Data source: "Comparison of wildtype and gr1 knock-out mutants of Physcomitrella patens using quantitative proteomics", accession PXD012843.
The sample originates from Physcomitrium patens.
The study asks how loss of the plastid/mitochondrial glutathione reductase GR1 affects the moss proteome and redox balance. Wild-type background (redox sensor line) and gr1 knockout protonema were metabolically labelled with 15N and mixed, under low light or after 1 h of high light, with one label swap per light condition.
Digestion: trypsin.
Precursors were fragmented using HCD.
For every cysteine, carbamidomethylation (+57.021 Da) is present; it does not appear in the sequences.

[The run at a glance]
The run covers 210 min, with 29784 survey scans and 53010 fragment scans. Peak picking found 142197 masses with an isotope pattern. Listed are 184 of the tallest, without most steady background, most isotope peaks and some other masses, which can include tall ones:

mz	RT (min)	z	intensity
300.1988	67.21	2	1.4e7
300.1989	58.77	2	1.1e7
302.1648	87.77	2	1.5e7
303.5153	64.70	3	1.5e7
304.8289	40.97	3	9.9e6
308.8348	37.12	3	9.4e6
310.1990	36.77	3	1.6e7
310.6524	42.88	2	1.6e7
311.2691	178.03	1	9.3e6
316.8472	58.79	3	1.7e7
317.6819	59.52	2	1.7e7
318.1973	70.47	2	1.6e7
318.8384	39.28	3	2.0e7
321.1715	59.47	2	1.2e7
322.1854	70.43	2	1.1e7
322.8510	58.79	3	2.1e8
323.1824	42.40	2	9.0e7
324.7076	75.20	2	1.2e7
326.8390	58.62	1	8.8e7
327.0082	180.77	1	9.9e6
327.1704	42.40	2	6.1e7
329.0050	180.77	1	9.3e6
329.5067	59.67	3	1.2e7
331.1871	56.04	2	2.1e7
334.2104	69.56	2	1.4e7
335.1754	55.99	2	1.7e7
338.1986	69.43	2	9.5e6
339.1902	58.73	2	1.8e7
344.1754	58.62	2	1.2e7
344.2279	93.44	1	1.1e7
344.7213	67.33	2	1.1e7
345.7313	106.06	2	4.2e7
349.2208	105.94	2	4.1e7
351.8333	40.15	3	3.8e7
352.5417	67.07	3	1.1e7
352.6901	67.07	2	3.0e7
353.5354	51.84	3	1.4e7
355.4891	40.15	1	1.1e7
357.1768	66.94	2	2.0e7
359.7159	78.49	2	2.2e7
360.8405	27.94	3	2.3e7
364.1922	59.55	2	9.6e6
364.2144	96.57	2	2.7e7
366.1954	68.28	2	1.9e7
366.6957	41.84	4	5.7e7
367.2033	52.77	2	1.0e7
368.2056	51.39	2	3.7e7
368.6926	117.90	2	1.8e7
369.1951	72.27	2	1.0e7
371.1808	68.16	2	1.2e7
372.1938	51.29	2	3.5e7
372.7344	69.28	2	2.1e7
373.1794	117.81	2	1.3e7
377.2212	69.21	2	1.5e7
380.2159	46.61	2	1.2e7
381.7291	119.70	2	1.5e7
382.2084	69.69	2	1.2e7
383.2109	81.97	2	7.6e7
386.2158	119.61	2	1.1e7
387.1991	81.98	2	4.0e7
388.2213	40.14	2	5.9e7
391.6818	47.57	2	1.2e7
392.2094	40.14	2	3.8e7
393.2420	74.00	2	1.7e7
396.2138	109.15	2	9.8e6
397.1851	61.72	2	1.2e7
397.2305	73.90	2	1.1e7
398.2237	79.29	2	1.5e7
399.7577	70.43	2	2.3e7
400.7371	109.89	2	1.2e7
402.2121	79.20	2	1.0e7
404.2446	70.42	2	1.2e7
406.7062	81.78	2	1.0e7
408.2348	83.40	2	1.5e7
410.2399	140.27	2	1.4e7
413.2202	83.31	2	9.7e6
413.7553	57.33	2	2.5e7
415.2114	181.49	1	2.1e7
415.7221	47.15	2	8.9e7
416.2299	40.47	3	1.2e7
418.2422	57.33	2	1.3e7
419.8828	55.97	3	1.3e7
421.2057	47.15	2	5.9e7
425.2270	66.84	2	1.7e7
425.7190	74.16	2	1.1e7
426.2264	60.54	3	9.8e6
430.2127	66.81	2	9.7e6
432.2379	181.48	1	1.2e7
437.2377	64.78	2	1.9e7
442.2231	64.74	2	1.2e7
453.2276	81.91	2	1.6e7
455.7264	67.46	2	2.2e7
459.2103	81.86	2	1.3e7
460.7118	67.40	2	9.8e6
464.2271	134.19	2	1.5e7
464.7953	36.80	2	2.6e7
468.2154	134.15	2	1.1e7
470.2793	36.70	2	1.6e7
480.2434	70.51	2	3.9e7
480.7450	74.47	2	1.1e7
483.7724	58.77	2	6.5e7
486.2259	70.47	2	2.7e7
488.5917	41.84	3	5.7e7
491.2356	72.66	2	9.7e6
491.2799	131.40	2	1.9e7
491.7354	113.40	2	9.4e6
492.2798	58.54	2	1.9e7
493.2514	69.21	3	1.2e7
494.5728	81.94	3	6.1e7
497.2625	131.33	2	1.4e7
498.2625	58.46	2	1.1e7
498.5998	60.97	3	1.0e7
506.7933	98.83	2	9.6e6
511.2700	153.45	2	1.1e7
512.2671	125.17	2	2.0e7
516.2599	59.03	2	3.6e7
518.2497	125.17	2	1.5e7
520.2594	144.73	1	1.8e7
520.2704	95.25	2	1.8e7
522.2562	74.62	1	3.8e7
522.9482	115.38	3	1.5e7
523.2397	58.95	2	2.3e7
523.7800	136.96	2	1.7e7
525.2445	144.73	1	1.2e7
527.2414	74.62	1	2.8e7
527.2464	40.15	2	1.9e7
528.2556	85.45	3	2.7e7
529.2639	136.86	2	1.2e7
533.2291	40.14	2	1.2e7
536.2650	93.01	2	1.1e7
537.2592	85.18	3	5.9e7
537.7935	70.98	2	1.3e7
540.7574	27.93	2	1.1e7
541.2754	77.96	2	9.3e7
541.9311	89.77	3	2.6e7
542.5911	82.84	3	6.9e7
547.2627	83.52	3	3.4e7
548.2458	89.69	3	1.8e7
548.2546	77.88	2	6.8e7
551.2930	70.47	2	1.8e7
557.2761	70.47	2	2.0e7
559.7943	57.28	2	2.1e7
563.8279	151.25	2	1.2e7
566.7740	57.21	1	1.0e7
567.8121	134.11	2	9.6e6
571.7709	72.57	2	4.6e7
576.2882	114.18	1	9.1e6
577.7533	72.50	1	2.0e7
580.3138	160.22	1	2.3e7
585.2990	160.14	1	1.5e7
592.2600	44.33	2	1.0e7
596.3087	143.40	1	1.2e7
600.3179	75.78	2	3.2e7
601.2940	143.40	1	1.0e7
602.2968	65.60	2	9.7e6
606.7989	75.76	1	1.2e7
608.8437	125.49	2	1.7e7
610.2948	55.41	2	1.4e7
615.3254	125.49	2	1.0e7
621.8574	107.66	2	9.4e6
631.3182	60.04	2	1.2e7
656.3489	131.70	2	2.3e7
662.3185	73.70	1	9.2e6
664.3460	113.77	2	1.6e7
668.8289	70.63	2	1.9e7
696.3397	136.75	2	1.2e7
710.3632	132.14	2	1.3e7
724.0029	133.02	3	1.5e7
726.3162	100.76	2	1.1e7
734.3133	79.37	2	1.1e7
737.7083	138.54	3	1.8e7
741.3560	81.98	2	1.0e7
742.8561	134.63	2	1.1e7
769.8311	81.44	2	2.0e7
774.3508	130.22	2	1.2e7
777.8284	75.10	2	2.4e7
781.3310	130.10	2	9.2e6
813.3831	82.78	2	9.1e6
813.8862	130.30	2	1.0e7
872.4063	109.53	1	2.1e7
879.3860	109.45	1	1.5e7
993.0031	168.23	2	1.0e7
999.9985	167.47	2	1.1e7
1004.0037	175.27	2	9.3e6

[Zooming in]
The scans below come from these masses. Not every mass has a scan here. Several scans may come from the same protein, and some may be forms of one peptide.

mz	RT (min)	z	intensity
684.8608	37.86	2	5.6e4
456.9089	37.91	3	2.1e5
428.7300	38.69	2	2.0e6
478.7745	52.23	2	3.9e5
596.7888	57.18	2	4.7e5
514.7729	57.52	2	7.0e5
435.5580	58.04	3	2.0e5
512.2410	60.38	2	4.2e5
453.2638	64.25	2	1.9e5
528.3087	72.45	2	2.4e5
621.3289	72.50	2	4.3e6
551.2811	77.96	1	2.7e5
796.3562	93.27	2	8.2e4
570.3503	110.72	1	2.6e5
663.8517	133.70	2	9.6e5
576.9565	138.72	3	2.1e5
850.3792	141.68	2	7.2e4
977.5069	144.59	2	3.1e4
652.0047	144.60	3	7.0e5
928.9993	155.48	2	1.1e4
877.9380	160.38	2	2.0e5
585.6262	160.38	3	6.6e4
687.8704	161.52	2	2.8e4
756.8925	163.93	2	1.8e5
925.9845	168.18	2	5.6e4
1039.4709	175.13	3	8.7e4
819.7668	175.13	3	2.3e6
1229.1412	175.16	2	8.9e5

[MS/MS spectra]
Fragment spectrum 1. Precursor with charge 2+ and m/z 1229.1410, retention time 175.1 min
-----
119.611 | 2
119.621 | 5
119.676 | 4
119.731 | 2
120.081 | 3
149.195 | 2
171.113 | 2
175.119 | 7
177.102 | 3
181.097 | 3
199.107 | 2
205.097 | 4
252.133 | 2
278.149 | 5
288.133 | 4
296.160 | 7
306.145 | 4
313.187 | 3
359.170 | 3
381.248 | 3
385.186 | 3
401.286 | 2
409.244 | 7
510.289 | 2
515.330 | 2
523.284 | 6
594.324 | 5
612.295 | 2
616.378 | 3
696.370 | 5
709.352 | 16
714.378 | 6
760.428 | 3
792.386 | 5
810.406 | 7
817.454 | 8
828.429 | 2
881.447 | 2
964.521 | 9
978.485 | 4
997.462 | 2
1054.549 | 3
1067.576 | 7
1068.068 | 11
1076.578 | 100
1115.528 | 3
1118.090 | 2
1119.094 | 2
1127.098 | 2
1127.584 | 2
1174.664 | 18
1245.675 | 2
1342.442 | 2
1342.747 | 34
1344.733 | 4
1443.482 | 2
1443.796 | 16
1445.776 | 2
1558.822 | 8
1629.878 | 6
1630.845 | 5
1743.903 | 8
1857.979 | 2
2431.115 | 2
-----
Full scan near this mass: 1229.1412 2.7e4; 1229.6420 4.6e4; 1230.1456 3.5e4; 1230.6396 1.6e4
Peptide call: GFTPPTLNADTPAPIFGGSTGGLLR (0.99)
Fragment annotation: 120.081 is imm F; 171.113 is int GL; 175.119 is y_1; 177.102 is a_2; 181.097 is int TP-H2O; 199.107 is int TP; 205.097 is b_2; 278.149 is a_3; 288.133 is b_3-H2O; 296.160 is int TPP; 306.145 is b_3; 385.186 is b_4-H2O; 401.286 is y_3; 409.244 is int PPTL; 515.330 is y_5; 523.284 is int PPTLN; 594.324 is int PPTLNA; 612.295 is int PTLNAD; 616.378 is y_6; 696.370 is b_7-H2O; 714.378 is b_7; 760.428 is y_8; 810.406 is b_8-H2O; 817.454 is y_9; 828.429 is b_8; 881.447 is b_9-H2O; 964.521 is y_10; 997.462 is b_10-NH3; 1067.576 is y_22-H2O²⁺; 1068.068 is y_22-NH3²⁺; 1076.578 is y_22²⁺; 1115.528 is b_11; 1118.090 is y_23-H2O²⁺; 1127.098 is y_23²⁺; 1174.664 is y_12; 1342.747 is y_14; 1443.796 is y_15; 1558.822 is y_16; 1743.903 is y_18

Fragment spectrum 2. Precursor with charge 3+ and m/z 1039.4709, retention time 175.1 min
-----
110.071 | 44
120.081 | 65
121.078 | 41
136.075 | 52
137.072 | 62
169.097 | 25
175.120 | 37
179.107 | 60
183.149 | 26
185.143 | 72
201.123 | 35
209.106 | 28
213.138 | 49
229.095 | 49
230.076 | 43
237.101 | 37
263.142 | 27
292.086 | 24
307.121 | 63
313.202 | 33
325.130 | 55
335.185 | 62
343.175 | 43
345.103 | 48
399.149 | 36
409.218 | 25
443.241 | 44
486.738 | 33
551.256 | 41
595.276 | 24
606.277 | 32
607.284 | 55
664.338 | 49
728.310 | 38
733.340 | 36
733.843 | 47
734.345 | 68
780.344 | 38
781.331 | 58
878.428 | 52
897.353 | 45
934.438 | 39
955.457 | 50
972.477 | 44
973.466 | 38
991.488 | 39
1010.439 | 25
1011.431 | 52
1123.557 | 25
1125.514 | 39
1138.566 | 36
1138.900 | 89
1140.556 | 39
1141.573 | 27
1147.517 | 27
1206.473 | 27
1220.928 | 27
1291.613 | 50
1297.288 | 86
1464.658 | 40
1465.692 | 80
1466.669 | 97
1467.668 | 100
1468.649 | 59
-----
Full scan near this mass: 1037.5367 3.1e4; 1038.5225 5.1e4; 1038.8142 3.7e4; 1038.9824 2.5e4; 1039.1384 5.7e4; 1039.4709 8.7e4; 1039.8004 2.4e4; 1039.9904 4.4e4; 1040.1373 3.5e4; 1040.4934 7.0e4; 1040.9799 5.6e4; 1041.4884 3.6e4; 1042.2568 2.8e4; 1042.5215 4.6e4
Peptide call: no reliable match

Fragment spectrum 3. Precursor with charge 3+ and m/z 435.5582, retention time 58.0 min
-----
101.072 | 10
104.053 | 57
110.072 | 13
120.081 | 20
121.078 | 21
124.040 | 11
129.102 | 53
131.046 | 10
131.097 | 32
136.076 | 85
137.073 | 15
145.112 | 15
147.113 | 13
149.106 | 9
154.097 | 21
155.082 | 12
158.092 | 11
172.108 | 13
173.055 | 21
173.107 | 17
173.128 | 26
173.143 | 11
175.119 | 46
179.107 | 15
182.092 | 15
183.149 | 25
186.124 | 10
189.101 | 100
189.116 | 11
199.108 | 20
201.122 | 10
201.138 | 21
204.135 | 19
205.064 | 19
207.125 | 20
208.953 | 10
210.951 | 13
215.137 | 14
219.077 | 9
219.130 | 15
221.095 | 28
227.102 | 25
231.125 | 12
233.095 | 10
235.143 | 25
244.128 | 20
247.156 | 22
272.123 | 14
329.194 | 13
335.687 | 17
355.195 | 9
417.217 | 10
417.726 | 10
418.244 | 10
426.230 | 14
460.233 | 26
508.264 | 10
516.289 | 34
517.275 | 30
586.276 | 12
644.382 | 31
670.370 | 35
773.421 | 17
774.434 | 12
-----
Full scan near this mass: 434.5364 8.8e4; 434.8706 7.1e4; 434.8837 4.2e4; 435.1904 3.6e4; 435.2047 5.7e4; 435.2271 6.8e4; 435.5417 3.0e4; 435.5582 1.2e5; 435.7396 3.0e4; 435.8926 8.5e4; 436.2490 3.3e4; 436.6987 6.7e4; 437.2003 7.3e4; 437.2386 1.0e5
Peptide call: DGVYPEKVNAGR (0.99)
Fragment annotation: 136.076 is imm Y; 158.092 is y_1-NH3; 173.055 is b_2; 175.119 is y_1; 244.128 is a_3; 272.123 is b_3; 355.195 is int PEK; 417.217 is y_4; 508.264 is y_9-H2O²⁺; 516.289 is y_5; 517.275 is y_9²⁺; 644.382 is y_6; 773.421 is y_7

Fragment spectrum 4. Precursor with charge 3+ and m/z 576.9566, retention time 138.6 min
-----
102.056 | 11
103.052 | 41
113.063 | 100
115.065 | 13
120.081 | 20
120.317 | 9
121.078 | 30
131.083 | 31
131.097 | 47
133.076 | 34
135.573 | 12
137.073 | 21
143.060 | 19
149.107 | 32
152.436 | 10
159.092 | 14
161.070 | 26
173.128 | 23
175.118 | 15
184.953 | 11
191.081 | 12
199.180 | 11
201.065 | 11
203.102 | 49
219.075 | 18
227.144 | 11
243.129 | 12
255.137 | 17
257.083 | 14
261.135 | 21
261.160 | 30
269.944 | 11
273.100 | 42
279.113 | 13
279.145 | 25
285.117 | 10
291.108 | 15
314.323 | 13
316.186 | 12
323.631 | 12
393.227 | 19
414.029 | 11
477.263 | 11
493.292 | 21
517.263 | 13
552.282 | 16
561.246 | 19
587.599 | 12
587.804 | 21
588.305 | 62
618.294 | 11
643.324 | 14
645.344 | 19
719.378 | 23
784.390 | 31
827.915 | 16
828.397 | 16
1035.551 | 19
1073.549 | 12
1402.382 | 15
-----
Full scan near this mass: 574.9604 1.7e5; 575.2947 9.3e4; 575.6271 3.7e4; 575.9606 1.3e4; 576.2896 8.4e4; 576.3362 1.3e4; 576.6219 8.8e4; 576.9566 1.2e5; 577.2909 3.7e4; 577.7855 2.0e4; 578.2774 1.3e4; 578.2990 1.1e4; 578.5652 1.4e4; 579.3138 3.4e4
Peptide call: no peptide assigned

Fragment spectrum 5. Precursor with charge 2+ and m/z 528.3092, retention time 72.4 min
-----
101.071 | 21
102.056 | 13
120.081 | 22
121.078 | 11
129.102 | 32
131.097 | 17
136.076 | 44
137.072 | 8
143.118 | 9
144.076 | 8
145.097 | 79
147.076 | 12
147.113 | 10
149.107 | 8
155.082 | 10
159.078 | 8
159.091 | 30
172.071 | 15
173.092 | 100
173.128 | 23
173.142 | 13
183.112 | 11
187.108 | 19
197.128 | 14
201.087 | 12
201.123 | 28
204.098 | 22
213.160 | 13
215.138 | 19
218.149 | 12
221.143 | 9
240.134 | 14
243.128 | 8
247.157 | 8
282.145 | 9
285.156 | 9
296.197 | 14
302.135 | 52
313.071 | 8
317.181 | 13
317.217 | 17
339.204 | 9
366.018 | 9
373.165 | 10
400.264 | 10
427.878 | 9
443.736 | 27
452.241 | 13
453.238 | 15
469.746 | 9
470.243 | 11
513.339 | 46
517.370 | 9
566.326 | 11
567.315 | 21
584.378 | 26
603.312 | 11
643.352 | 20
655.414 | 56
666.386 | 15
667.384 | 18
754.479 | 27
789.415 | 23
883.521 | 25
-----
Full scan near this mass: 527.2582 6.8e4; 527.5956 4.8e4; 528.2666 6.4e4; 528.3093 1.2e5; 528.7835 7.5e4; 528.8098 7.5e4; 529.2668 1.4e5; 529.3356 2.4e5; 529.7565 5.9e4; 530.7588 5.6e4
Peptide call: TAEVAAPVVAK (0.99)
Fragment annotation: 102.056 is imm E; 129.102 is y_1-H2O; 145.097 is a_2; 147.113 is y_1; 155.082 is b_2-H2O; 173.092 is b_2; 201.123 is y_2-NH3; 218.149 is y_2; 240.134 is int AAP; 296.197 is int PVV; 302.135 is b_3; 317.217 is y_3; 339.204 is int VAAP; 513.339 is y_5; 584.378 is y_6; 655.414 is y_7; 754.479 is y_8; 883.521 is y_9

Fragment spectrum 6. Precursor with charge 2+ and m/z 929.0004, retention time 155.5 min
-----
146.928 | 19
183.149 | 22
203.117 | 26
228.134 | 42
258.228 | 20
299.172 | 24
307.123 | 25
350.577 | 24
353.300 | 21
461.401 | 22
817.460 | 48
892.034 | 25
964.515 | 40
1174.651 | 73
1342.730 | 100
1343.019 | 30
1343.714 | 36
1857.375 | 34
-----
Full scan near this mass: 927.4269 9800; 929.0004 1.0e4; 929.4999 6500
Against scan 1, this peptide measures about 600.28 Da lighter. Recurring here: that scan's y_9, y_10, y_12 and y_14.
Peptide call: LNADTPAPIFGGSTGGLLR (0.90)
Fragment annotation: 228.134 is b_2; 299.172 is b_3; 817.460 is y_9; 964.515 is y_10; 1174.651 is y_12; 1342.730 is y_14

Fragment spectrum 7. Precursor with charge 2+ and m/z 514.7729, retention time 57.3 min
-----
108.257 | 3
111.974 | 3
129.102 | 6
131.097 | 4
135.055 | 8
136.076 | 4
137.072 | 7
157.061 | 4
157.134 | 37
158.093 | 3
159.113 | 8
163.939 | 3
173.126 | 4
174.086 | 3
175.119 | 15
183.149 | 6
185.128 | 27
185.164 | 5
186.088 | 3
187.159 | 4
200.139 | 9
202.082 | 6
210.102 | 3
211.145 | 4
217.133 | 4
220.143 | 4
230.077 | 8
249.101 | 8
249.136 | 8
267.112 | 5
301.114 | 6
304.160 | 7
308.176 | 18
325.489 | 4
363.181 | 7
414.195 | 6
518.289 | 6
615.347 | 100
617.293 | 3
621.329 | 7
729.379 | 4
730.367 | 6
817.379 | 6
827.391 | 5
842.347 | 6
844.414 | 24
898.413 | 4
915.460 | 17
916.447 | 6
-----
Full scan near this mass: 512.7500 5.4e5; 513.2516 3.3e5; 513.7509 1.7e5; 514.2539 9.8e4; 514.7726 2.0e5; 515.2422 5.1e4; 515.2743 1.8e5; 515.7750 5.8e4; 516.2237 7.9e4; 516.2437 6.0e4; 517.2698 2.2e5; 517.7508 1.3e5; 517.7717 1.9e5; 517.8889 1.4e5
Peptide call: AINIESPER (0.80)
Fragment annotation: 157.134 is a_2; 158.093 is y_1-NH3; 175.119 is y_1; 185.128 is b_2; 304.160 is y_2; 414.195 is y_7-NH3²⁺; 617.293 is y_5; 730.367 is y_6; 827.391 is y_7-NH3; 844.414 is y_7

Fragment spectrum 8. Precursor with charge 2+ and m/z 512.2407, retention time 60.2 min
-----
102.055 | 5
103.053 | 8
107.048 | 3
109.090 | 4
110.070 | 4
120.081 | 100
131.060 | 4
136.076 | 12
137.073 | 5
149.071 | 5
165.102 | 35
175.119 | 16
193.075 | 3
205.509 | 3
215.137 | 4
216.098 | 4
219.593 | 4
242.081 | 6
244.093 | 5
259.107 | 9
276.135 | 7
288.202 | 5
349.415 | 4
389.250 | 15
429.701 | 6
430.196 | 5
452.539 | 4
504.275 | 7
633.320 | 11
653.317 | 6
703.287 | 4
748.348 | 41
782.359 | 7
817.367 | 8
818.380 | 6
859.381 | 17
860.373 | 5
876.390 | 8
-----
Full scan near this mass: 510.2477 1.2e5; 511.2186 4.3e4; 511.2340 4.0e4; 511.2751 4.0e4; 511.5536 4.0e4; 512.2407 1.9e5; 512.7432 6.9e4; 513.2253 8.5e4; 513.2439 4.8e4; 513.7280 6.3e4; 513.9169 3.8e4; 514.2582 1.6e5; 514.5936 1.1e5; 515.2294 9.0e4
Peptide call: FQDEDTIR (0.99)
Fragment annotation: 102.055 is imm E; 120.081 is imm F; 175.119 is y_1; 215.137 is int TI; 216.098 is int QD-CO; 244.093 is int QD; 259.107 is b_2-NH3; 276.135 is b_2; 288.202 is y_2; 389.250 is y_3; 429.701 is y_7-H2O²⁺; 430.196 is y_7-NH3²⁺; 504.275 is y_4; 633.320 is y_5; 748.348 is y_6; 859.381 is y_7-NH3; 876.390 is y_7

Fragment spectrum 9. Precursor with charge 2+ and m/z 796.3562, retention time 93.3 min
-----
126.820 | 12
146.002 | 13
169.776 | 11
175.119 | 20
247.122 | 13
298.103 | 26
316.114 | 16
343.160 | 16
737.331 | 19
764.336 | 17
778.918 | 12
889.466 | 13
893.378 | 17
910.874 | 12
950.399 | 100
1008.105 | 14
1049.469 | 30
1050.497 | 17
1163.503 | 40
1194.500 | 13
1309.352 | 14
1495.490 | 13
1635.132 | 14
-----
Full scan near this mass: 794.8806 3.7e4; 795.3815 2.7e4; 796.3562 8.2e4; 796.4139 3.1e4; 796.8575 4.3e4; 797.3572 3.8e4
Peptide call: EADLNVGENSCIDR (0.99)
Fragment annotation: 175.119 is y_1; 298.103 is b_3-H2O; 316.114 is b_3; 343.160 is int DLN; 764.336 is y_6; 893.378 is y_7; 950.399 is y_8; 1049.469 is y_9; 1163.503 is y_10

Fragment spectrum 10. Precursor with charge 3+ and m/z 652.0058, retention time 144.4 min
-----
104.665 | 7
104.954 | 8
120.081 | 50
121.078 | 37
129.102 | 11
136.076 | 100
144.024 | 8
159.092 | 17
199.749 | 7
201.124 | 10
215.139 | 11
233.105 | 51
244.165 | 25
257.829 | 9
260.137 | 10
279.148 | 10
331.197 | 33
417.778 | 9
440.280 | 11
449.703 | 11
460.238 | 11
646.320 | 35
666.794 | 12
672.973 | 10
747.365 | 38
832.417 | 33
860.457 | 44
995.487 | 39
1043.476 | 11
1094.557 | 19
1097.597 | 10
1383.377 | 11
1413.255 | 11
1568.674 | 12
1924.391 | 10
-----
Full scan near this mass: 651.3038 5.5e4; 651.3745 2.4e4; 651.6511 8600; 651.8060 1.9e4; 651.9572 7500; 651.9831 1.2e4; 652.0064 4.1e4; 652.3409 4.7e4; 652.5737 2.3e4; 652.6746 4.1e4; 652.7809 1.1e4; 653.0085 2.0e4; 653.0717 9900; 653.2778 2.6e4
Peptide call: KAQVEEFYVITWESPK (0.99)
Fragment annotation: 120.081 is imm F; 129.102 is y_1-H2O; 136.076 is imm Y; 159.092 is imm W; 215.139 is int IT; 244.165 is y_2; 331.197 is y_3; 460.238 is y_4; 646.320 is y_5; 747.365 is y_6; 832.417 is b_7; 860.457 is y_7; 995.487 is b_8; 1094.557 is b_9

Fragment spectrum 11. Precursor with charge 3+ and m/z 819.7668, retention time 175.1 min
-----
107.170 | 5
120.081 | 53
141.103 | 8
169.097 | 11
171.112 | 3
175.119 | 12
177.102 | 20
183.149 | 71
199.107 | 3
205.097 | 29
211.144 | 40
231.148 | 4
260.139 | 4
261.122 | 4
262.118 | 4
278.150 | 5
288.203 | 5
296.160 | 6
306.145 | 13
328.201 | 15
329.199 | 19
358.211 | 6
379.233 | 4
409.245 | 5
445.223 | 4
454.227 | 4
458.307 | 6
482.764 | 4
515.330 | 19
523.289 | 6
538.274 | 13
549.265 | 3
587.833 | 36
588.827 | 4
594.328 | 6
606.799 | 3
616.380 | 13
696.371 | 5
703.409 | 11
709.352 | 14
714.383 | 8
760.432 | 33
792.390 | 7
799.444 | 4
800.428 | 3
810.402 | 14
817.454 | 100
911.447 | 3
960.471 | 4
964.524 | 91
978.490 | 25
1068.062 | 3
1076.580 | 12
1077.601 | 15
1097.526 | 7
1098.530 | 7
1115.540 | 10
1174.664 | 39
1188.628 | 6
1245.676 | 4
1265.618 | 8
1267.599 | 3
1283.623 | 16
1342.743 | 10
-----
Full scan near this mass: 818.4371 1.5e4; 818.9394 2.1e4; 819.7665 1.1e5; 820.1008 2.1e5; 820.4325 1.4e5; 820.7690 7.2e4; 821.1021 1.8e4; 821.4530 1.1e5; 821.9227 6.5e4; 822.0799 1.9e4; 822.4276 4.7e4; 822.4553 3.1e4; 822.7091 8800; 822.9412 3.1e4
Same neutral mass as scan 1, in a different charge state and at about the same time. The peaks in common include scan 1's y_5, y_6, y_8, y_9, y_10, y_12, y_14 and y_22²⁺.
Peptide call: GFTPPTLNADTPAPIFGGSTGGLLR (0.99)
Fragment annotation: 120.081 is imm F; 141.103 is int PA-CO; 169.097 is int PA; 171.112 is int GL; 175.119 is y_1; 177.102 is a_2; 183.149 is int PI-CO; 199.107 is int TP; 205.097 is b_2; 211.144 is int PI; 262.118 is int FGG; 278.150 is a_3; 288.203 is y_2; 296.160 is int TPP; 306.145 is b_3; 358.211 is int PIF; 379.233 is int PAPI; 409.245 is int PPTL; 458.307 is y_4; 482.764 is y_10²⁺; 515.330 is y_5; 523.289 is int PPTLN; 587.833 is y_12²⁺; 594.328 is int PPTLNA; 616.380 is y_6; 696.371 is b_7-H2O; 703.409 is y_7; 714.383 is b_7; 760.432 is y_8; 799.444 is y_9-H2O; 800.428 is y_9-NH3; 817.454 is y_9; 964.524 is y_10; 1068.062 is y_22-NH3²⁺; 1076.580 is y_22²⁺; 1077.601 is y_11; 1097.526 is b_11-H2O; 1098.530 is b_11-H2O+i; 1115.540 is b_11; 1174.664 is y_12; 1265.618 is b_13-H2O; 1283.623 is b_13; 1342.743 is y_14

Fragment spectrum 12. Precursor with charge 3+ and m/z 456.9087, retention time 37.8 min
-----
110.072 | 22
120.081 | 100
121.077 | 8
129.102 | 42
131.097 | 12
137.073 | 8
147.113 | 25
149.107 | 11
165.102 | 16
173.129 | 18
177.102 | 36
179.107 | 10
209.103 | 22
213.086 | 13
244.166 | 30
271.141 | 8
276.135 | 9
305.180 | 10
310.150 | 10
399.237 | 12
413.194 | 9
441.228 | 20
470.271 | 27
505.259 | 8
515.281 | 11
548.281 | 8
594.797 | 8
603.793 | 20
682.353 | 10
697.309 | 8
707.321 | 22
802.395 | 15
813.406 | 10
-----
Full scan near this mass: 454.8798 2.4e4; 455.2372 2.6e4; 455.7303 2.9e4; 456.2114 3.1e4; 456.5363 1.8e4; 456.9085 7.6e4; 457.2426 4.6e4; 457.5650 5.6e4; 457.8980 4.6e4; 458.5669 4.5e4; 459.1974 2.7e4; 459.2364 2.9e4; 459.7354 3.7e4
Peptide call: KAAGAAPDATAEAPK (0.99)
Fragment annotation: 129.102 is y_1-H2O; 147.113 is y_1; 244.166 is y_2; 271.141 is int AAGA; 399.237 is b_5; 441.228 is y_9-H2O²⁺; 470.271 is b_6; 515.281 is y_5; 682.353 is b_8; 802.395 is y_8

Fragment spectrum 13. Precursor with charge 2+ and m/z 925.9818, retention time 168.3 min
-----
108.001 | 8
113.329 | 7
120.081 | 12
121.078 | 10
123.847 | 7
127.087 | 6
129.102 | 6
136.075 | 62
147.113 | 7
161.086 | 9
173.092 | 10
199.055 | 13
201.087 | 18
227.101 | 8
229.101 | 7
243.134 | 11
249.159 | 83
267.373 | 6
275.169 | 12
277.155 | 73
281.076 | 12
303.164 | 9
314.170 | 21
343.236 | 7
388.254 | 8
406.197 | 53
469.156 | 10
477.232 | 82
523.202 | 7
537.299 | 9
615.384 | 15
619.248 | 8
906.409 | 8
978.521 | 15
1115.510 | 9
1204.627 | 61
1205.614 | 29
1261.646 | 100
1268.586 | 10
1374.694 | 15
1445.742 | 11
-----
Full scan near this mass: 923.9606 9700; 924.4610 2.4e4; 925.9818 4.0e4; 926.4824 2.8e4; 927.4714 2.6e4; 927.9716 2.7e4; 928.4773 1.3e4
Peptide call: YIEAIGPESFENLIQK (0.99)
Fragment annotation: 120.081 is imm F; 129.102 is y_1-H2O; 136.075 is imm Y; 147.113 is y_1; 173.092 is int EA-CO; 201.087 is int EA; 227.101 is int PE; 243.134 is int IE; 249.159 is a_2; 275.169 is y_2; 277.155 is b_2; 314.170 is int IEA; 388.254 is y_3; 406.197 is b_3; 477.232 is b_4; 615.384 is y_5; 978.521 is y_8; 1204.627 is y_10; 1261.646 is y_11; 1445.742 is y_13

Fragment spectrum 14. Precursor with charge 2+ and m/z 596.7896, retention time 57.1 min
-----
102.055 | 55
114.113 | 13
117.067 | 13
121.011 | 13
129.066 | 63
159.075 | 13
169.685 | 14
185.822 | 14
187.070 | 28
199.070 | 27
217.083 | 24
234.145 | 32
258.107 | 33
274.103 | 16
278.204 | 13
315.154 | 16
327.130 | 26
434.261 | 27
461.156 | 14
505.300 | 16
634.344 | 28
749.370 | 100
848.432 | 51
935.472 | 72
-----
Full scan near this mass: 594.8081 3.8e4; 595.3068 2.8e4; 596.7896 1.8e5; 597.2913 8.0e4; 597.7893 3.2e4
Peptide call: AGESVDEASISK (0.99)
Fragment annotation: 102.055 is imm E; 129.066 is b_2; 159.075 is int AS; 187.070 is int GE; 199.070 is int ES-H2O; 217.083 is int ES; 234.145 is y_2; 258.107 is b_3; 274.103 is int GES; 327.130 is b_4-H2O; 434.261 is y_4; 505.300 is y_5; 634.344 is y_6; 749.370 is y_7; 848.432 is y_8; 935.472 is y_9

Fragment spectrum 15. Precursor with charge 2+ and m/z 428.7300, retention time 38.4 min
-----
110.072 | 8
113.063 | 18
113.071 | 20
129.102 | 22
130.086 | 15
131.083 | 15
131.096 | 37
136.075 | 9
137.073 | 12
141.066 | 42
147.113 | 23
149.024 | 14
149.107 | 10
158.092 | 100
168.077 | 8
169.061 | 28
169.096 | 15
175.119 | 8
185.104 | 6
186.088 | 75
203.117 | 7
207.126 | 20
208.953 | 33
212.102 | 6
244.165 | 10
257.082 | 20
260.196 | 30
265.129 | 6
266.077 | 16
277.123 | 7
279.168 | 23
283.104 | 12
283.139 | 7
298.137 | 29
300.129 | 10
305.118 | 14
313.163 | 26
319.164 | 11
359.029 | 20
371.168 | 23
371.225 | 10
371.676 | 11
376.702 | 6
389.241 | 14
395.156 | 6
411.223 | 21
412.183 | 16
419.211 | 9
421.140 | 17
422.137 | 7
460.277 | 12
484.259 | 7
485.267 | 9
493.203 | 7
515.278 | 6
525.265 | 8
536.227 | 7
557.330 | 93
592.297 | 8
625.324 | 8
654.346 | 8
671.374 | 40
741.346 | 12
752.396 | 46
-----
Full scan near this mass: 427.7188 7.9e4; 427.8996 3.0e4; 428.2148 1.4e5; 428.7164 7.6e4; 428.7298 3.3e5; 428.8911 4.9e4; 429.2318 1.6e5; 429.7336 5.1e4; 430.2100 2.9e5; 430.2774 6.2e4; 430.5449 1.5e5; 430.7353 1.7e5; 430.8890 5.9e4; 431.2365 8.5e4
Peptide call: NANPAELK (0.99)
Fragment annotation: 129.102 is y_1-H2O; 130.086 is y_1-NH3; 147.113 is y_1; 158.092 is a_2; 168.077 is b_2-H2O; 169.061 is b_2-NH3; 169.096 is int PA; 186.088 is b_2; 212.102 is int NP; 260.196 is y_2; 279.168 is y_5²⁺; 283.104 is b_3-NH3; 283.139 is int ANP; 298.137 is int PAE; 300.129 is b_3; 371.225 is y_3-H2O; 389.241 is y_3; 411.223 is int PAEL; 412.183 is int NPAE; 460.277 is y_4; 557.330 is y_5; 654.346 is y_6-NH3; 671.374 is y_6

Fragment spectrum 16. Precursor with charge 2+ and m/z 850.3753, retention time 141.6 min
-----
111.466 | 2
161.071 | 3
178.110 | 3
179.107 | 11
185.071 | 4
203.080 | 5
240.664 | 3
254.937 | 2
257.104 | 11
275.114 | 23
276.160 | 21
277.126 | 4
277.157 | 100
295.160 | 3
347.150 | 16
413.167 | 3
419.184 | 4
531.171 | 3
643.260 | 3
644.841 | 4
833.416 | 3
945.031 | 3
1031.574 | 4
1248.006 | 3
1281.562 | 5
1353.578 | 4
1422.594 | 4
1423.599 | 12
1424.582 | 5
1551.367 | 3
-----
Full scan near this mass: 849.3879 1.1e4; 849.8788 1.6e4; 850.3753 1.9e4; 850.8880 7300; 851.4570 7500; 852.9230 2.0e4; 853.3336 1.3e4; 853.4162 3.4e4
Peptide call: not identified

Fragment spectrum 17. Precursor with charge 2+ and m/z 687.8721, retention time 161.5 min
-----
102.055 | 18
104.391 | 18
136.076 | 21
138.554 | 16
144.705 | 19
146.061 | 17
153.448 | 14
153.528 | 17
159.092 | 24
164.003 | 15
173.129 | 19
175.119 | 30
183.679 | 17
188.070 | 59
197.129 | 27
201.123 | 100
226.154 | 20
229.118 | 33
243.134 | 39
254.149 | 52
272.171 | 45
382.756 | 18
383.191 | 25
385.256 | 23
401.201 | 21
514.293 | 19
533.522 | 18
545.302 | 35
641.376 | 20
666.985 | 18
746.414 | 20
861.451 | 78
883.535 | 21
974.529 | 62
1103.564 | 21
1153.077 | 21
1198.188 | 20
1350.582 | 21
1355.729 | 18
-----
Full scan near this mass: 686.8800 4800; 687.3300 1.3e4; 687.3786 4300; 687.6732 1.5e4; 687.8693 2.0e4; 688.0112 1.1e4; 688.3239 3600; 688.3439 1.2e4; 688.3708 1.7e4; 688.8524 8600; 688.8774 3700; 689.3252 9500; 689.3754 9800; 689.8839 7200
Peptide call: GTLEIDDFVIPR (0.90)
Fragment annotation: 102.055 is imm E; 175.119 is y_1; 254.149 is b_3-H2O; 272.171 is y_2; 383.191 is b_4-H2O; 385.256 is y_3; 401.201 is b_4; 514.293 is b_5; 746.414 is y_6; 861.451 is y_7; 974.529 is y_8; 1103.564 is b_10

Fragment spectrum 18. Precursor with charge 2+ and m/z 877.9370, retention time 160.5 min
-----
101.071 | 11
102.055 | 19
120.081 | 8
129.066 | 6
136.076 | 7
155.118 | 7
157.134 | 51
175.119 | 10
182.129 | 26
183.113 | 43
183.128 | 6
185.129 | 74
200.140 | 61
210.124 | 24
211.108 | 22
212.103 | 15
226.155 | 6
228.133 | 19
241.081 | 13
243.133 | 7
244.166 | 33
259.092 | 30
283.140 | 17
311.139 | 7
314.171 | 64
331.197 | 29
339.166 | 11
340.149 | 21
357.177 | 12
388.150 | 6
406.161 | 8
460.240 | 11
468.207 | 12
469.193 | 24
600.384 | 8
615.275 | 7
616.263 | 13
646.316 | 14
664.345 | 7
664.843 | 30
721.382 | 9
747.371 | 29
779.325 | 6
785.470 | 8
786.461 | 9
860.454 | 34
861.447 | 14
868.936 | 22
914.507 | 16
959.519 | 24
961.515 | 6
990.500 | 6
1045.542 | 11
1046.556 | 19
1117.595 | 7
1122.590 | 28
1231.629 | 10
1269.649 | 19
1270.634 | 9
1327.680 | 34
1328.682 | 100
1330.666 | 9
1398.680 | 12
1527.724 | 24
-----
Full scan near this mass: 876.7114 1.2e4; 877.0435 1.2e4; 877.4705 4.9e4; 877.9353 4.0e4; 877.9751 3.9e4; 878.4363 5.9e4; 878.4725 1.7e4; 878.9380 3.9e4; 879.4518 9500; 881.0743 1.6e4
Against scan 10, this peptide measures about 199.14 Da lighter. Shared peaks include that scan's y_2, y_3, y_4, y_5, y_6 and y_7.
Peptide call: QVEEFYVITWESPK (0.99)
Fragment annotation: 101.071 is a_1; 102.055 is imm E; 120.081 is imm F; 136.076 is imm Y; 200.140 is a_2; 210.124 is b_2-H2O; 211.108 is b_2-NH3; 226.155 is y_2-H2O; 228.133 is b_2; 241.081 is int EE-H2O; 244.166 is y_2; 259.092 is int EE; 311.139 is int FY; 314.171 is y_3-NH3; 331.197 is y_3; 339.166 is b_3-H2O; 340.149 is b_3-NH3; 357.177 is b_3; 388.150 is int EEF-H2O; 406.161 is int EEF; 460.240 is y_4; 468.207 is b_4-H2O; 469.193 is b_4-NH3; 615.275 is b_5-H2O; 616.263 is b_5-NH3; 646.316 is y_5; 747.371 is y_6; 779.325 is b_6-NH3; 860.454 is y_7; 868.936 is precursor-H2O²⁺; 959.519 is y_8; 990.500 is b_8-H2O; 1122.590 is y_9; 1269.649 is y_10; 1398.680 is y_11; 1527.724 is y_12

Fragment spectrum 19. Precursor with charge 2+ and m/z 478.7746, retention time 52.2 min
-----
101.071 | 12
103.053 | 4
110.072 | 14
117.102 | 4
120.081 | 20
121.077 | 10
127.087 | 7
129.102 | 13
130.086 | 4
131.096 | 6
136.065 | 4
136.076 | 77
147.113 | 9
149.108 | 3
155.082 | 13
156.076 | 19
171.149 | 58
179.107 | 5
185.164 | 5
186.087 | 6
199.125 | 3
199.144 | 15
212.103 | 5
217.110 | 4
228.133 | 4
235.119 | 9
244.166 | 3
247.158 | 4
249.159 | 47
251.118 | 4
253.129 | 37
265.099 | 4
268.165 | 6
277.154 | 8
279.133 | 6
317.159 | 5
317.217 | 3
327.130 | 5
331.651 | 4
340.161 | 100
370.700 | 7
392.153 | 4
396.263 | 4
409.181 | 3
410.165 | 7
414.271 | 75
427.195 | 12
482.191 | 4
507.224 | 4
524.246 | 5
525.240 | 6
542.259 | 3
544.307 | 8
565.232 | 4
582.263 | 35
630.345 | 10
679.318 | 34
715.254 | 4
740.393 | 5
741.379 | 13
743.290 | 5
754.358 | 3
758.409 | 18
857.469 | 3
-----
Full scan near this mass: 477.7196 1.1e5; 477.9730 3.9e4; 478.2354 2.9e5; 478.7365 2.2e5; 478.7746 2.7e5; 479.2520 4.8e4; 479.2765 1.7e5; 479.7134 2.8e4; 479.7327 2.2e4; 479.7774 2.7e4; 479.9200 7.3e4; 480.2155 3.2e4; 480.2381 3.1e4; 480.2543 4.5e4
Peptide call: VVQTDPGLK (0.99)
Fragment annotation: 101.071 is imm Q; 129.102 is y_1-H2O; 130.086 is y_1-NH3; 147.113 is y_1; 171.149 is a_2; 199.125 is y_4-NH3²⁺; 199.144 is b_2; 268.165 is int PGL; 317.217 is y_3; 370.700 is y_7-H2O²⁺; 396.263 is y_4-H2O; 414.271 is y_4; 630.345 is y_6; 740.393 is y_7-H2O; 741.379 is y_7-NH3; 758.409 is y_7; 857.469 is y_8

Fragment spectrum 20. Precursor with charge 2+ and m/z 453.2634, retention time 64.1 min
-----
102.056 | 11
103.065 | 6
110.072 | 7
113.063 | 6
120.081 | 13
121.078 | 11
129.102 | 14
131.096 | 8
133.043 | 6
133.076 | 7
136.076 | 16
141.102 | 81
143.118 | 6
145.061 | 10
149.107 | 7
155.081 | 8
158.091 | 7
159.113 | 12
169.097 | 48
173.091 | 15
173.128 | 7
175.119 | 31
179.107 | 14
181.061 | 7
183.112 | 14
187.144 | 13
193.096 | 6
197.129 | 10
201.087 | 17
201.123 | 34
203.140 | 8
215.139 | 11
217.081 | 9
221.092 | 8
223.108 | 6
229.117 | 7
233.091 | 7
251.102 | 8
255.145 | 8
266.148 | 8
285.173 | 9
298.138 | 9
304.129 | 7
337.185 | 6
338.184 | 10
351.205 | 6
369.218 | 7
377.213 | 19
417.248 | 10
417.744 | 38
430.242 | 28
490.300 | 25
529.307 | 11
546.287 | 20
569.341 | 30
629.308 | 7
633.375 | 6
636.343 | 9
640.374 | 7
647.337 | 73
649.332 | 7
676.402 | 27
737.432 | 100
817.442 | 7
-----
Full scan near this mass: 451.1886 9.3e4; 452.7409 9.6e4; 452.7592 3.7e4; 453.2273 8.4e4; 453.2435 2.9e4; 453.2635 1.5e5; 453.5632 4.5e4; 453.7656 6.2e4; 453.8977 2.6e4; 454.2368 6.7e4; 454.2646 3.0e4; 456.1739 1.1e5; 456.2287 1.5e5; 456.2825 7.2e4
Peptide call: APPAPSPLR (0.70)
Fragment annotation: 141.102 is a_2; 158.091 is y_1-NH3; 169.097 is b_2; 175.119 is y_1; 266.148 is b_3; 285.173 is y_5²⁺; 337.185 is b_4; 369.218 is y_7²⁺; 417.744 is y_8²⁺; 569.341 is y_5; 640.374 is y_6; 737.432 is y_7; 817.442 is y_8-NH3

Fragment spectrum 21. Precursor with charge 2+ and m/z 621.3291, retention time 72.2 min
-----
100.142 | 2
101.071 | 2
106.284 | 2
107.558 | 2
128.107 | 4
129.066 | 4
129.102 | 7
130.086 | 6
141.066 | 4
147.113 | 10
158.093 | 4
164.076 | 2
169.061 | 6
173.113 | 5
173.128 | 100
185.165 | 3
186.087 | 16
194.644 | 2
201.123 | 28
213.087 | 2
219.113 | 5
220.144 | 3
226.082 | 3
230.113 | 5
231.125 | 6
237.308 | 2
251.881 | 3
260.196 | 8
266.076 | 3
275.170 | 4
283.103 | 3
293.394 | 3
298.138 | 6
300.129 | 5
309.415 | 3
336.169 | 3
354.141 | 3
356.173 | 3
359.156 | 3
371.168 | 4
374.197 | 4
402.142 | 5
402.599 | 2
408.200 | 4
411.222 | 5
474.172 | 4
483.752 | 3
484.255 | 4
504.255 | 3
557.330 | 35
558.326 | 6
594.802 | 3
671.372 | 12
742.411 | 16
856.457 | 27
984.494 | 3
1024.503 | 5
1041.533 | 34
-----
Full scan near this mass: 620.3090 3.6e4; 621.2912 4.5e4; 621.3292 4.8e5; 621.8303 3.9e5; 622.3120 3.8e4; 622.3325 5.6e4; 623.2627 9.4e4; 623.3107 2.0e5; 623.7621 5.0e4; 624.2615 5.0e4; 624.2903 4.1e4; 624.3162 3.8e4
Compared with scan 15, this peptide measures about 385.20 Da heavier. The peaks in common include that scan's y_1, y_2, y_5 and y_6.
Peptide call: SIGQNANPAELK (0.99)
Fragment annotation: 101.071 is imm Q; 129.102 is y_1-H2O; 130.086 is y_1-NH3; 147.113 is y_1; 158.093 is int GQ-CO; 173.128 is a_2; 186.087 is int GQ; 201.123 is b_2; 260.196 is y_2; 298.138 is int PAE; 300.129 is int GQN; 371.168 is int GQNA; 411.222 is int PAEL; 483.752 is y_9-H2O²⁺; 557.330 is y_5; 671.372 is y_6; 742.411 is y_7; 856.457 is y_8; 1024.503 is y_10-NH3; 1041.533 is y_10

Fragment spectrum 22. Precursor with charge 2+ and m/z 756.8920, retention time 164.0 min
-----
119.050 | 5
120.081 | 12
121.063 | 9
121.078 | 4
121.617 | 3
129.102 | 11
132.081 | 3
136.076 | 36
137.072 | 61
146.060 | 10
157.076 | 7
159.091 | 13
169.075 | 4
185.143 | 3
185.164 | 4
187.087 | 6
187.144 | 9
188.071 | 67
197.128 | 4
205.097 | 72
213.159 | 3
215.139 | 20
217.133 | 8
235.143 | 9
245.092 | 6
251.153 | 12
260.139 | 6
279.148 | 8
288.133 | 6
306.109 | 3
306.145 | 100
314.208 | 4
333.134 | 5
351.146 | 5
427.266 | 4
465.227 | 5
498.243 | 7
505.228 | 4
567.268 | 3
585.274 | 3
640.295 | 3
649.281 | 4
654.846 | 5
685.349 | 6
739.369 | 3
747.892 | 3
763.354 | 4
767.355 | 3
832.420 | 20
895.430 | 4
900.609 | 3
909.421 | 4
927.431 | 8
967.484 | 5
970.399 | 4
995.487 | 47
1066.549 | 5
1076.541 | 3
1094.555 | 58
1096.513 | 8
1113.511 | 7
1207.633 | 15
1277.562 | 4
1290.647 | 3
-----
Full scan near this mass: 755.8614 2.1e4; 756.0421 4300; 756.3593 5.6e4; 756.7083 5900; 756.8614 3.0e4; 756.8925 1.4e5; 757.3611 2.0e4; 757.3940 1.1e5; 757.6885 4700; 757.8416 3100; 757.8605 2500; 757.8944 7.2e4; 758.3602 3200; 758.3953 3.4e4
Compared with scan 10, this peptide measures about 441.23 Da lighter. The peaks in common include that scan's b_7, b_8 and b_9. Moved by the same mass: scan 10's y_5 to 205.097 (y_1 here), y_6 to 306.145 (y_2 here).
Peptide call: KAQVEEFYVITW (0.99)
Fragment annotation: 120.081 is imm F; 136.076 is imm Y; 159.091 is imm W; 185.164 is int VI-CO; 187.087 is y_1-H2O; 187.144 is int IT-CO; 197.128 is int IT-H2O; 205.097 is y_1; 213.159 is int VI; 215.139 is int IT; 288.133 is y_2-H2O; 306.145 is y_2; 314.208 is int VIT; 427.266 is b_4; 498.243 is b_8²⁺; 505.228 is int VEEF; 654.846 is b_11²⁺; 685.349 is b_6; 832.420 is b_7; 967.484 is a_8; 995.487 is b_8; 1066.549 is a_9; 1076.541 is b_9-H2O; 1094.555 is b_9; 1207.633 is b_10

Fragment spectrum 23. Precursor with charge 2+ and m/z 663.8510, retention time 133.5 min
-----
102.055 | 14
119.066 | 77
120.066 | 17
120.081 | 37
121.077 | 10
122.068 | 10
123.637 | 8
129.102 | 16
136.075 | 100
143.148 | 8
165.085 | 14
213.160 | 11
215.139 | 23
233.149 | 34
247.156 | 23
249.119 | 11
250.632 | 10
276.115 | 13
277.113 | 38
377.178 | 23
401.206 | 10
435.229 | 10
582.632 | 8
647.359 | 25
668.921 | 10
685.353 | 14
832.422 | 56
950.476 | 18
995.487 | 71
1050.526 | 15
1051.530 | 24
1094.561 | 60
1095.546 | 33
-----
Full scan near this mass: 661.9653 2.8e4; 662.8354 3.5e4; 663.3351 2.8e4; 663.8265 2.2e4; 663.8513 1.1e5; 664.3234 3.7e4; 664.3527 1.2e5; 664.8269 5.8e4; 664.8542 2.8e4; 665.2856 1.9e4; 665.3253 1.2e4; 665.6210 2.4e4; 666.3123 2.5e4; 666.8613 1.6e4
Against scan 22, this peptide measures about 186.08 Da lighter. Recurring here: scan 22's b_6, b_7, b_8 and b_9. Moved by the same mass: scan 22's y_2 to 120.066 (y_1 here).
Peptide call: KAQVEEFYVIT (0.99)
Fragment annotation: 102.055 is y_1-H2O; 120.066 is y_1; 120.081 is imm F; 136.075 is imm Y; 213.160 is int VI; 215.139 is y_2-H2O; 233.149 is y_2; 685.353 is b_6; 832.422 is b_7; 995.487 is b_8; 1094.561 is b_9

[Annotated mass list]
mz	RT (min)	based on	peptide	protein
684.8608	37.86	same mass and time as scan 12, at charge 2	KAAGAAPDATAEAPK	Photosystem I reaction center subunit II, chloroplastic (A9REG3)
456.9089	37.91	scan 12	KAAGAAPDATAEAPK	Photosystem I reaction center subunit II, chloroplastic (A9REG3)
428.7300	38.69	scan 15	NANPAELK	Photosystem I reaction center subunit II, chloroplastic (A9REG3)
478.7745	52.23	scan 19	VVQTDPGLK	Elongation factor P (A0A2K1IJX0)
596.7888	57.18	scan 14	AGESVDEASISK	Elongation factor P (A0A2K1IJX0)
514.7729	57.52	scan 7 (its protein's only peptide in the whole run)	AINIESPER (uncertain)	Uncharacterized protein (A0A2K1L8E9), if the peptide is right (rests on one peptide)
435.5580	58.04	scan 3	DGVYPEKVNAGR	Photosystem I reaction center subunit II, chloroplastic (A9REG3)
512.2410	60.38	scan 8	FQDEDTIR	RRM domain-containing protein (A0A2K1JRZ2)
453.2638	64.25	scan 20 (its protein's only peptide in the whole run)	APPAPSPLR (uncertain)	UDP-glucuronate decarboxylase (A0A7I4AYJ9), if the peptide is right (rests on one peptide)
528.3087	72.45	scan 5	TAEVAAPVVAK	RRM domain-containing protein (A0A2K1JRZ2)
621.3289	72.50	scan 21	SIGQNANPAELK	Photosystem I reaction center subunit II, chloroplastic (A9REG3)
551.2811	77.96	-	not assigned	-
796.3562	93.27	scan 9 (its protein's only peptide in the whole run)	EADLNVGENSCIDR	Mitochondrial import inner membrane translocase subunit (A9RTV9) (rests on one peptide)
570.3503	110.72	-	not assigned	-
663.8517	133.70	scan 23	KAQVEEFYVIT	Photosystem I reaction center subunit II, chloroplastic (A9REG3)
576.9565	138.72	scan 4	not assigned	-
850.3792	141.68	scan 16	not assigned	-
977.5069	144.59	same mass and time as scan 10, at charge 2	KAQVEEFYVITWESPK	Photosystem I reaction center subunit II, chloroplastic (A9REG3)
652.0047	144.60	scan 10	KAQVEEFYVITWESPK	Photosystem I reaction center subunit II, chloroplastic (A9REG3)
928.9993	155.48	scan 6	LNADTPAPIFGGSTGGLLR	Photosystem I reaction center subunit II, chloroplastic (A9REG3)
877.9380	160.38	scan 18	QVEEFYVITWESPK	Photosystem I reaction center subunit II, chloroplastic (A9REG3)
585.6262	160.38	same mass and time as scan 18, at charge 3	QVEEFYVITWESPK	Photosystem I reaction center subunit II, chloroplastic (A9REG3)
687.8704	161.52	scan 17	GTLEIDDFVIPR	Gfo/Idh/MocA-like oxidoreductase N-terminal domain-containing protein (A9TAR5)
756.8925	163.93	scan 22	KAQVEEFYVITW	Photosystem I reaction center subunit II, chloroplastic (A9REG3)
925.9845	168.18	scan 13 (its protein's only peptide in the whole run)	YIEAIGPESFENLIQK	HVA22-like protein (A9U1L2) (rests on one peptide)
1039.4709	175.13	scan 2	not assigned	-
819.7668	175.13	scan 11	GFTPPTLNADTPAPIFGGSTGGLLR	Photosystem I reaction center subunit II, chloroplastic (A9REG3)
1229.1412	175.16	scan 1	GFTPPTLNADTPAPIFGGSTGGLLR	Photosystem I reaction center subunit II, chloroplastic (A9REG3)

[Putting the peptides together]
- Scans 1, 3, 6, 10, 11, 12, 15, 18, 21, 22 and 23: 10 peptides of Photosystem I reaction center subunit II, chloroplastic (LOC112293225, A9REG3). These scans cover residues 53-108, 170-181 and 190-201 of its 210 residues.
- Scans 5 and 8: 2 peptides of RRM domain-containing protein (LOC112289852, A0A2K1JRZ2). These scans cover residues 7-17 and 431-438 of its 580 residues.
- Scans 14 and 19: 2 peptides of Elongation factor P (LOC112276082, A0A2K1IJX0). These scans cover residues 110-121 and 187-195 of its 242 residues.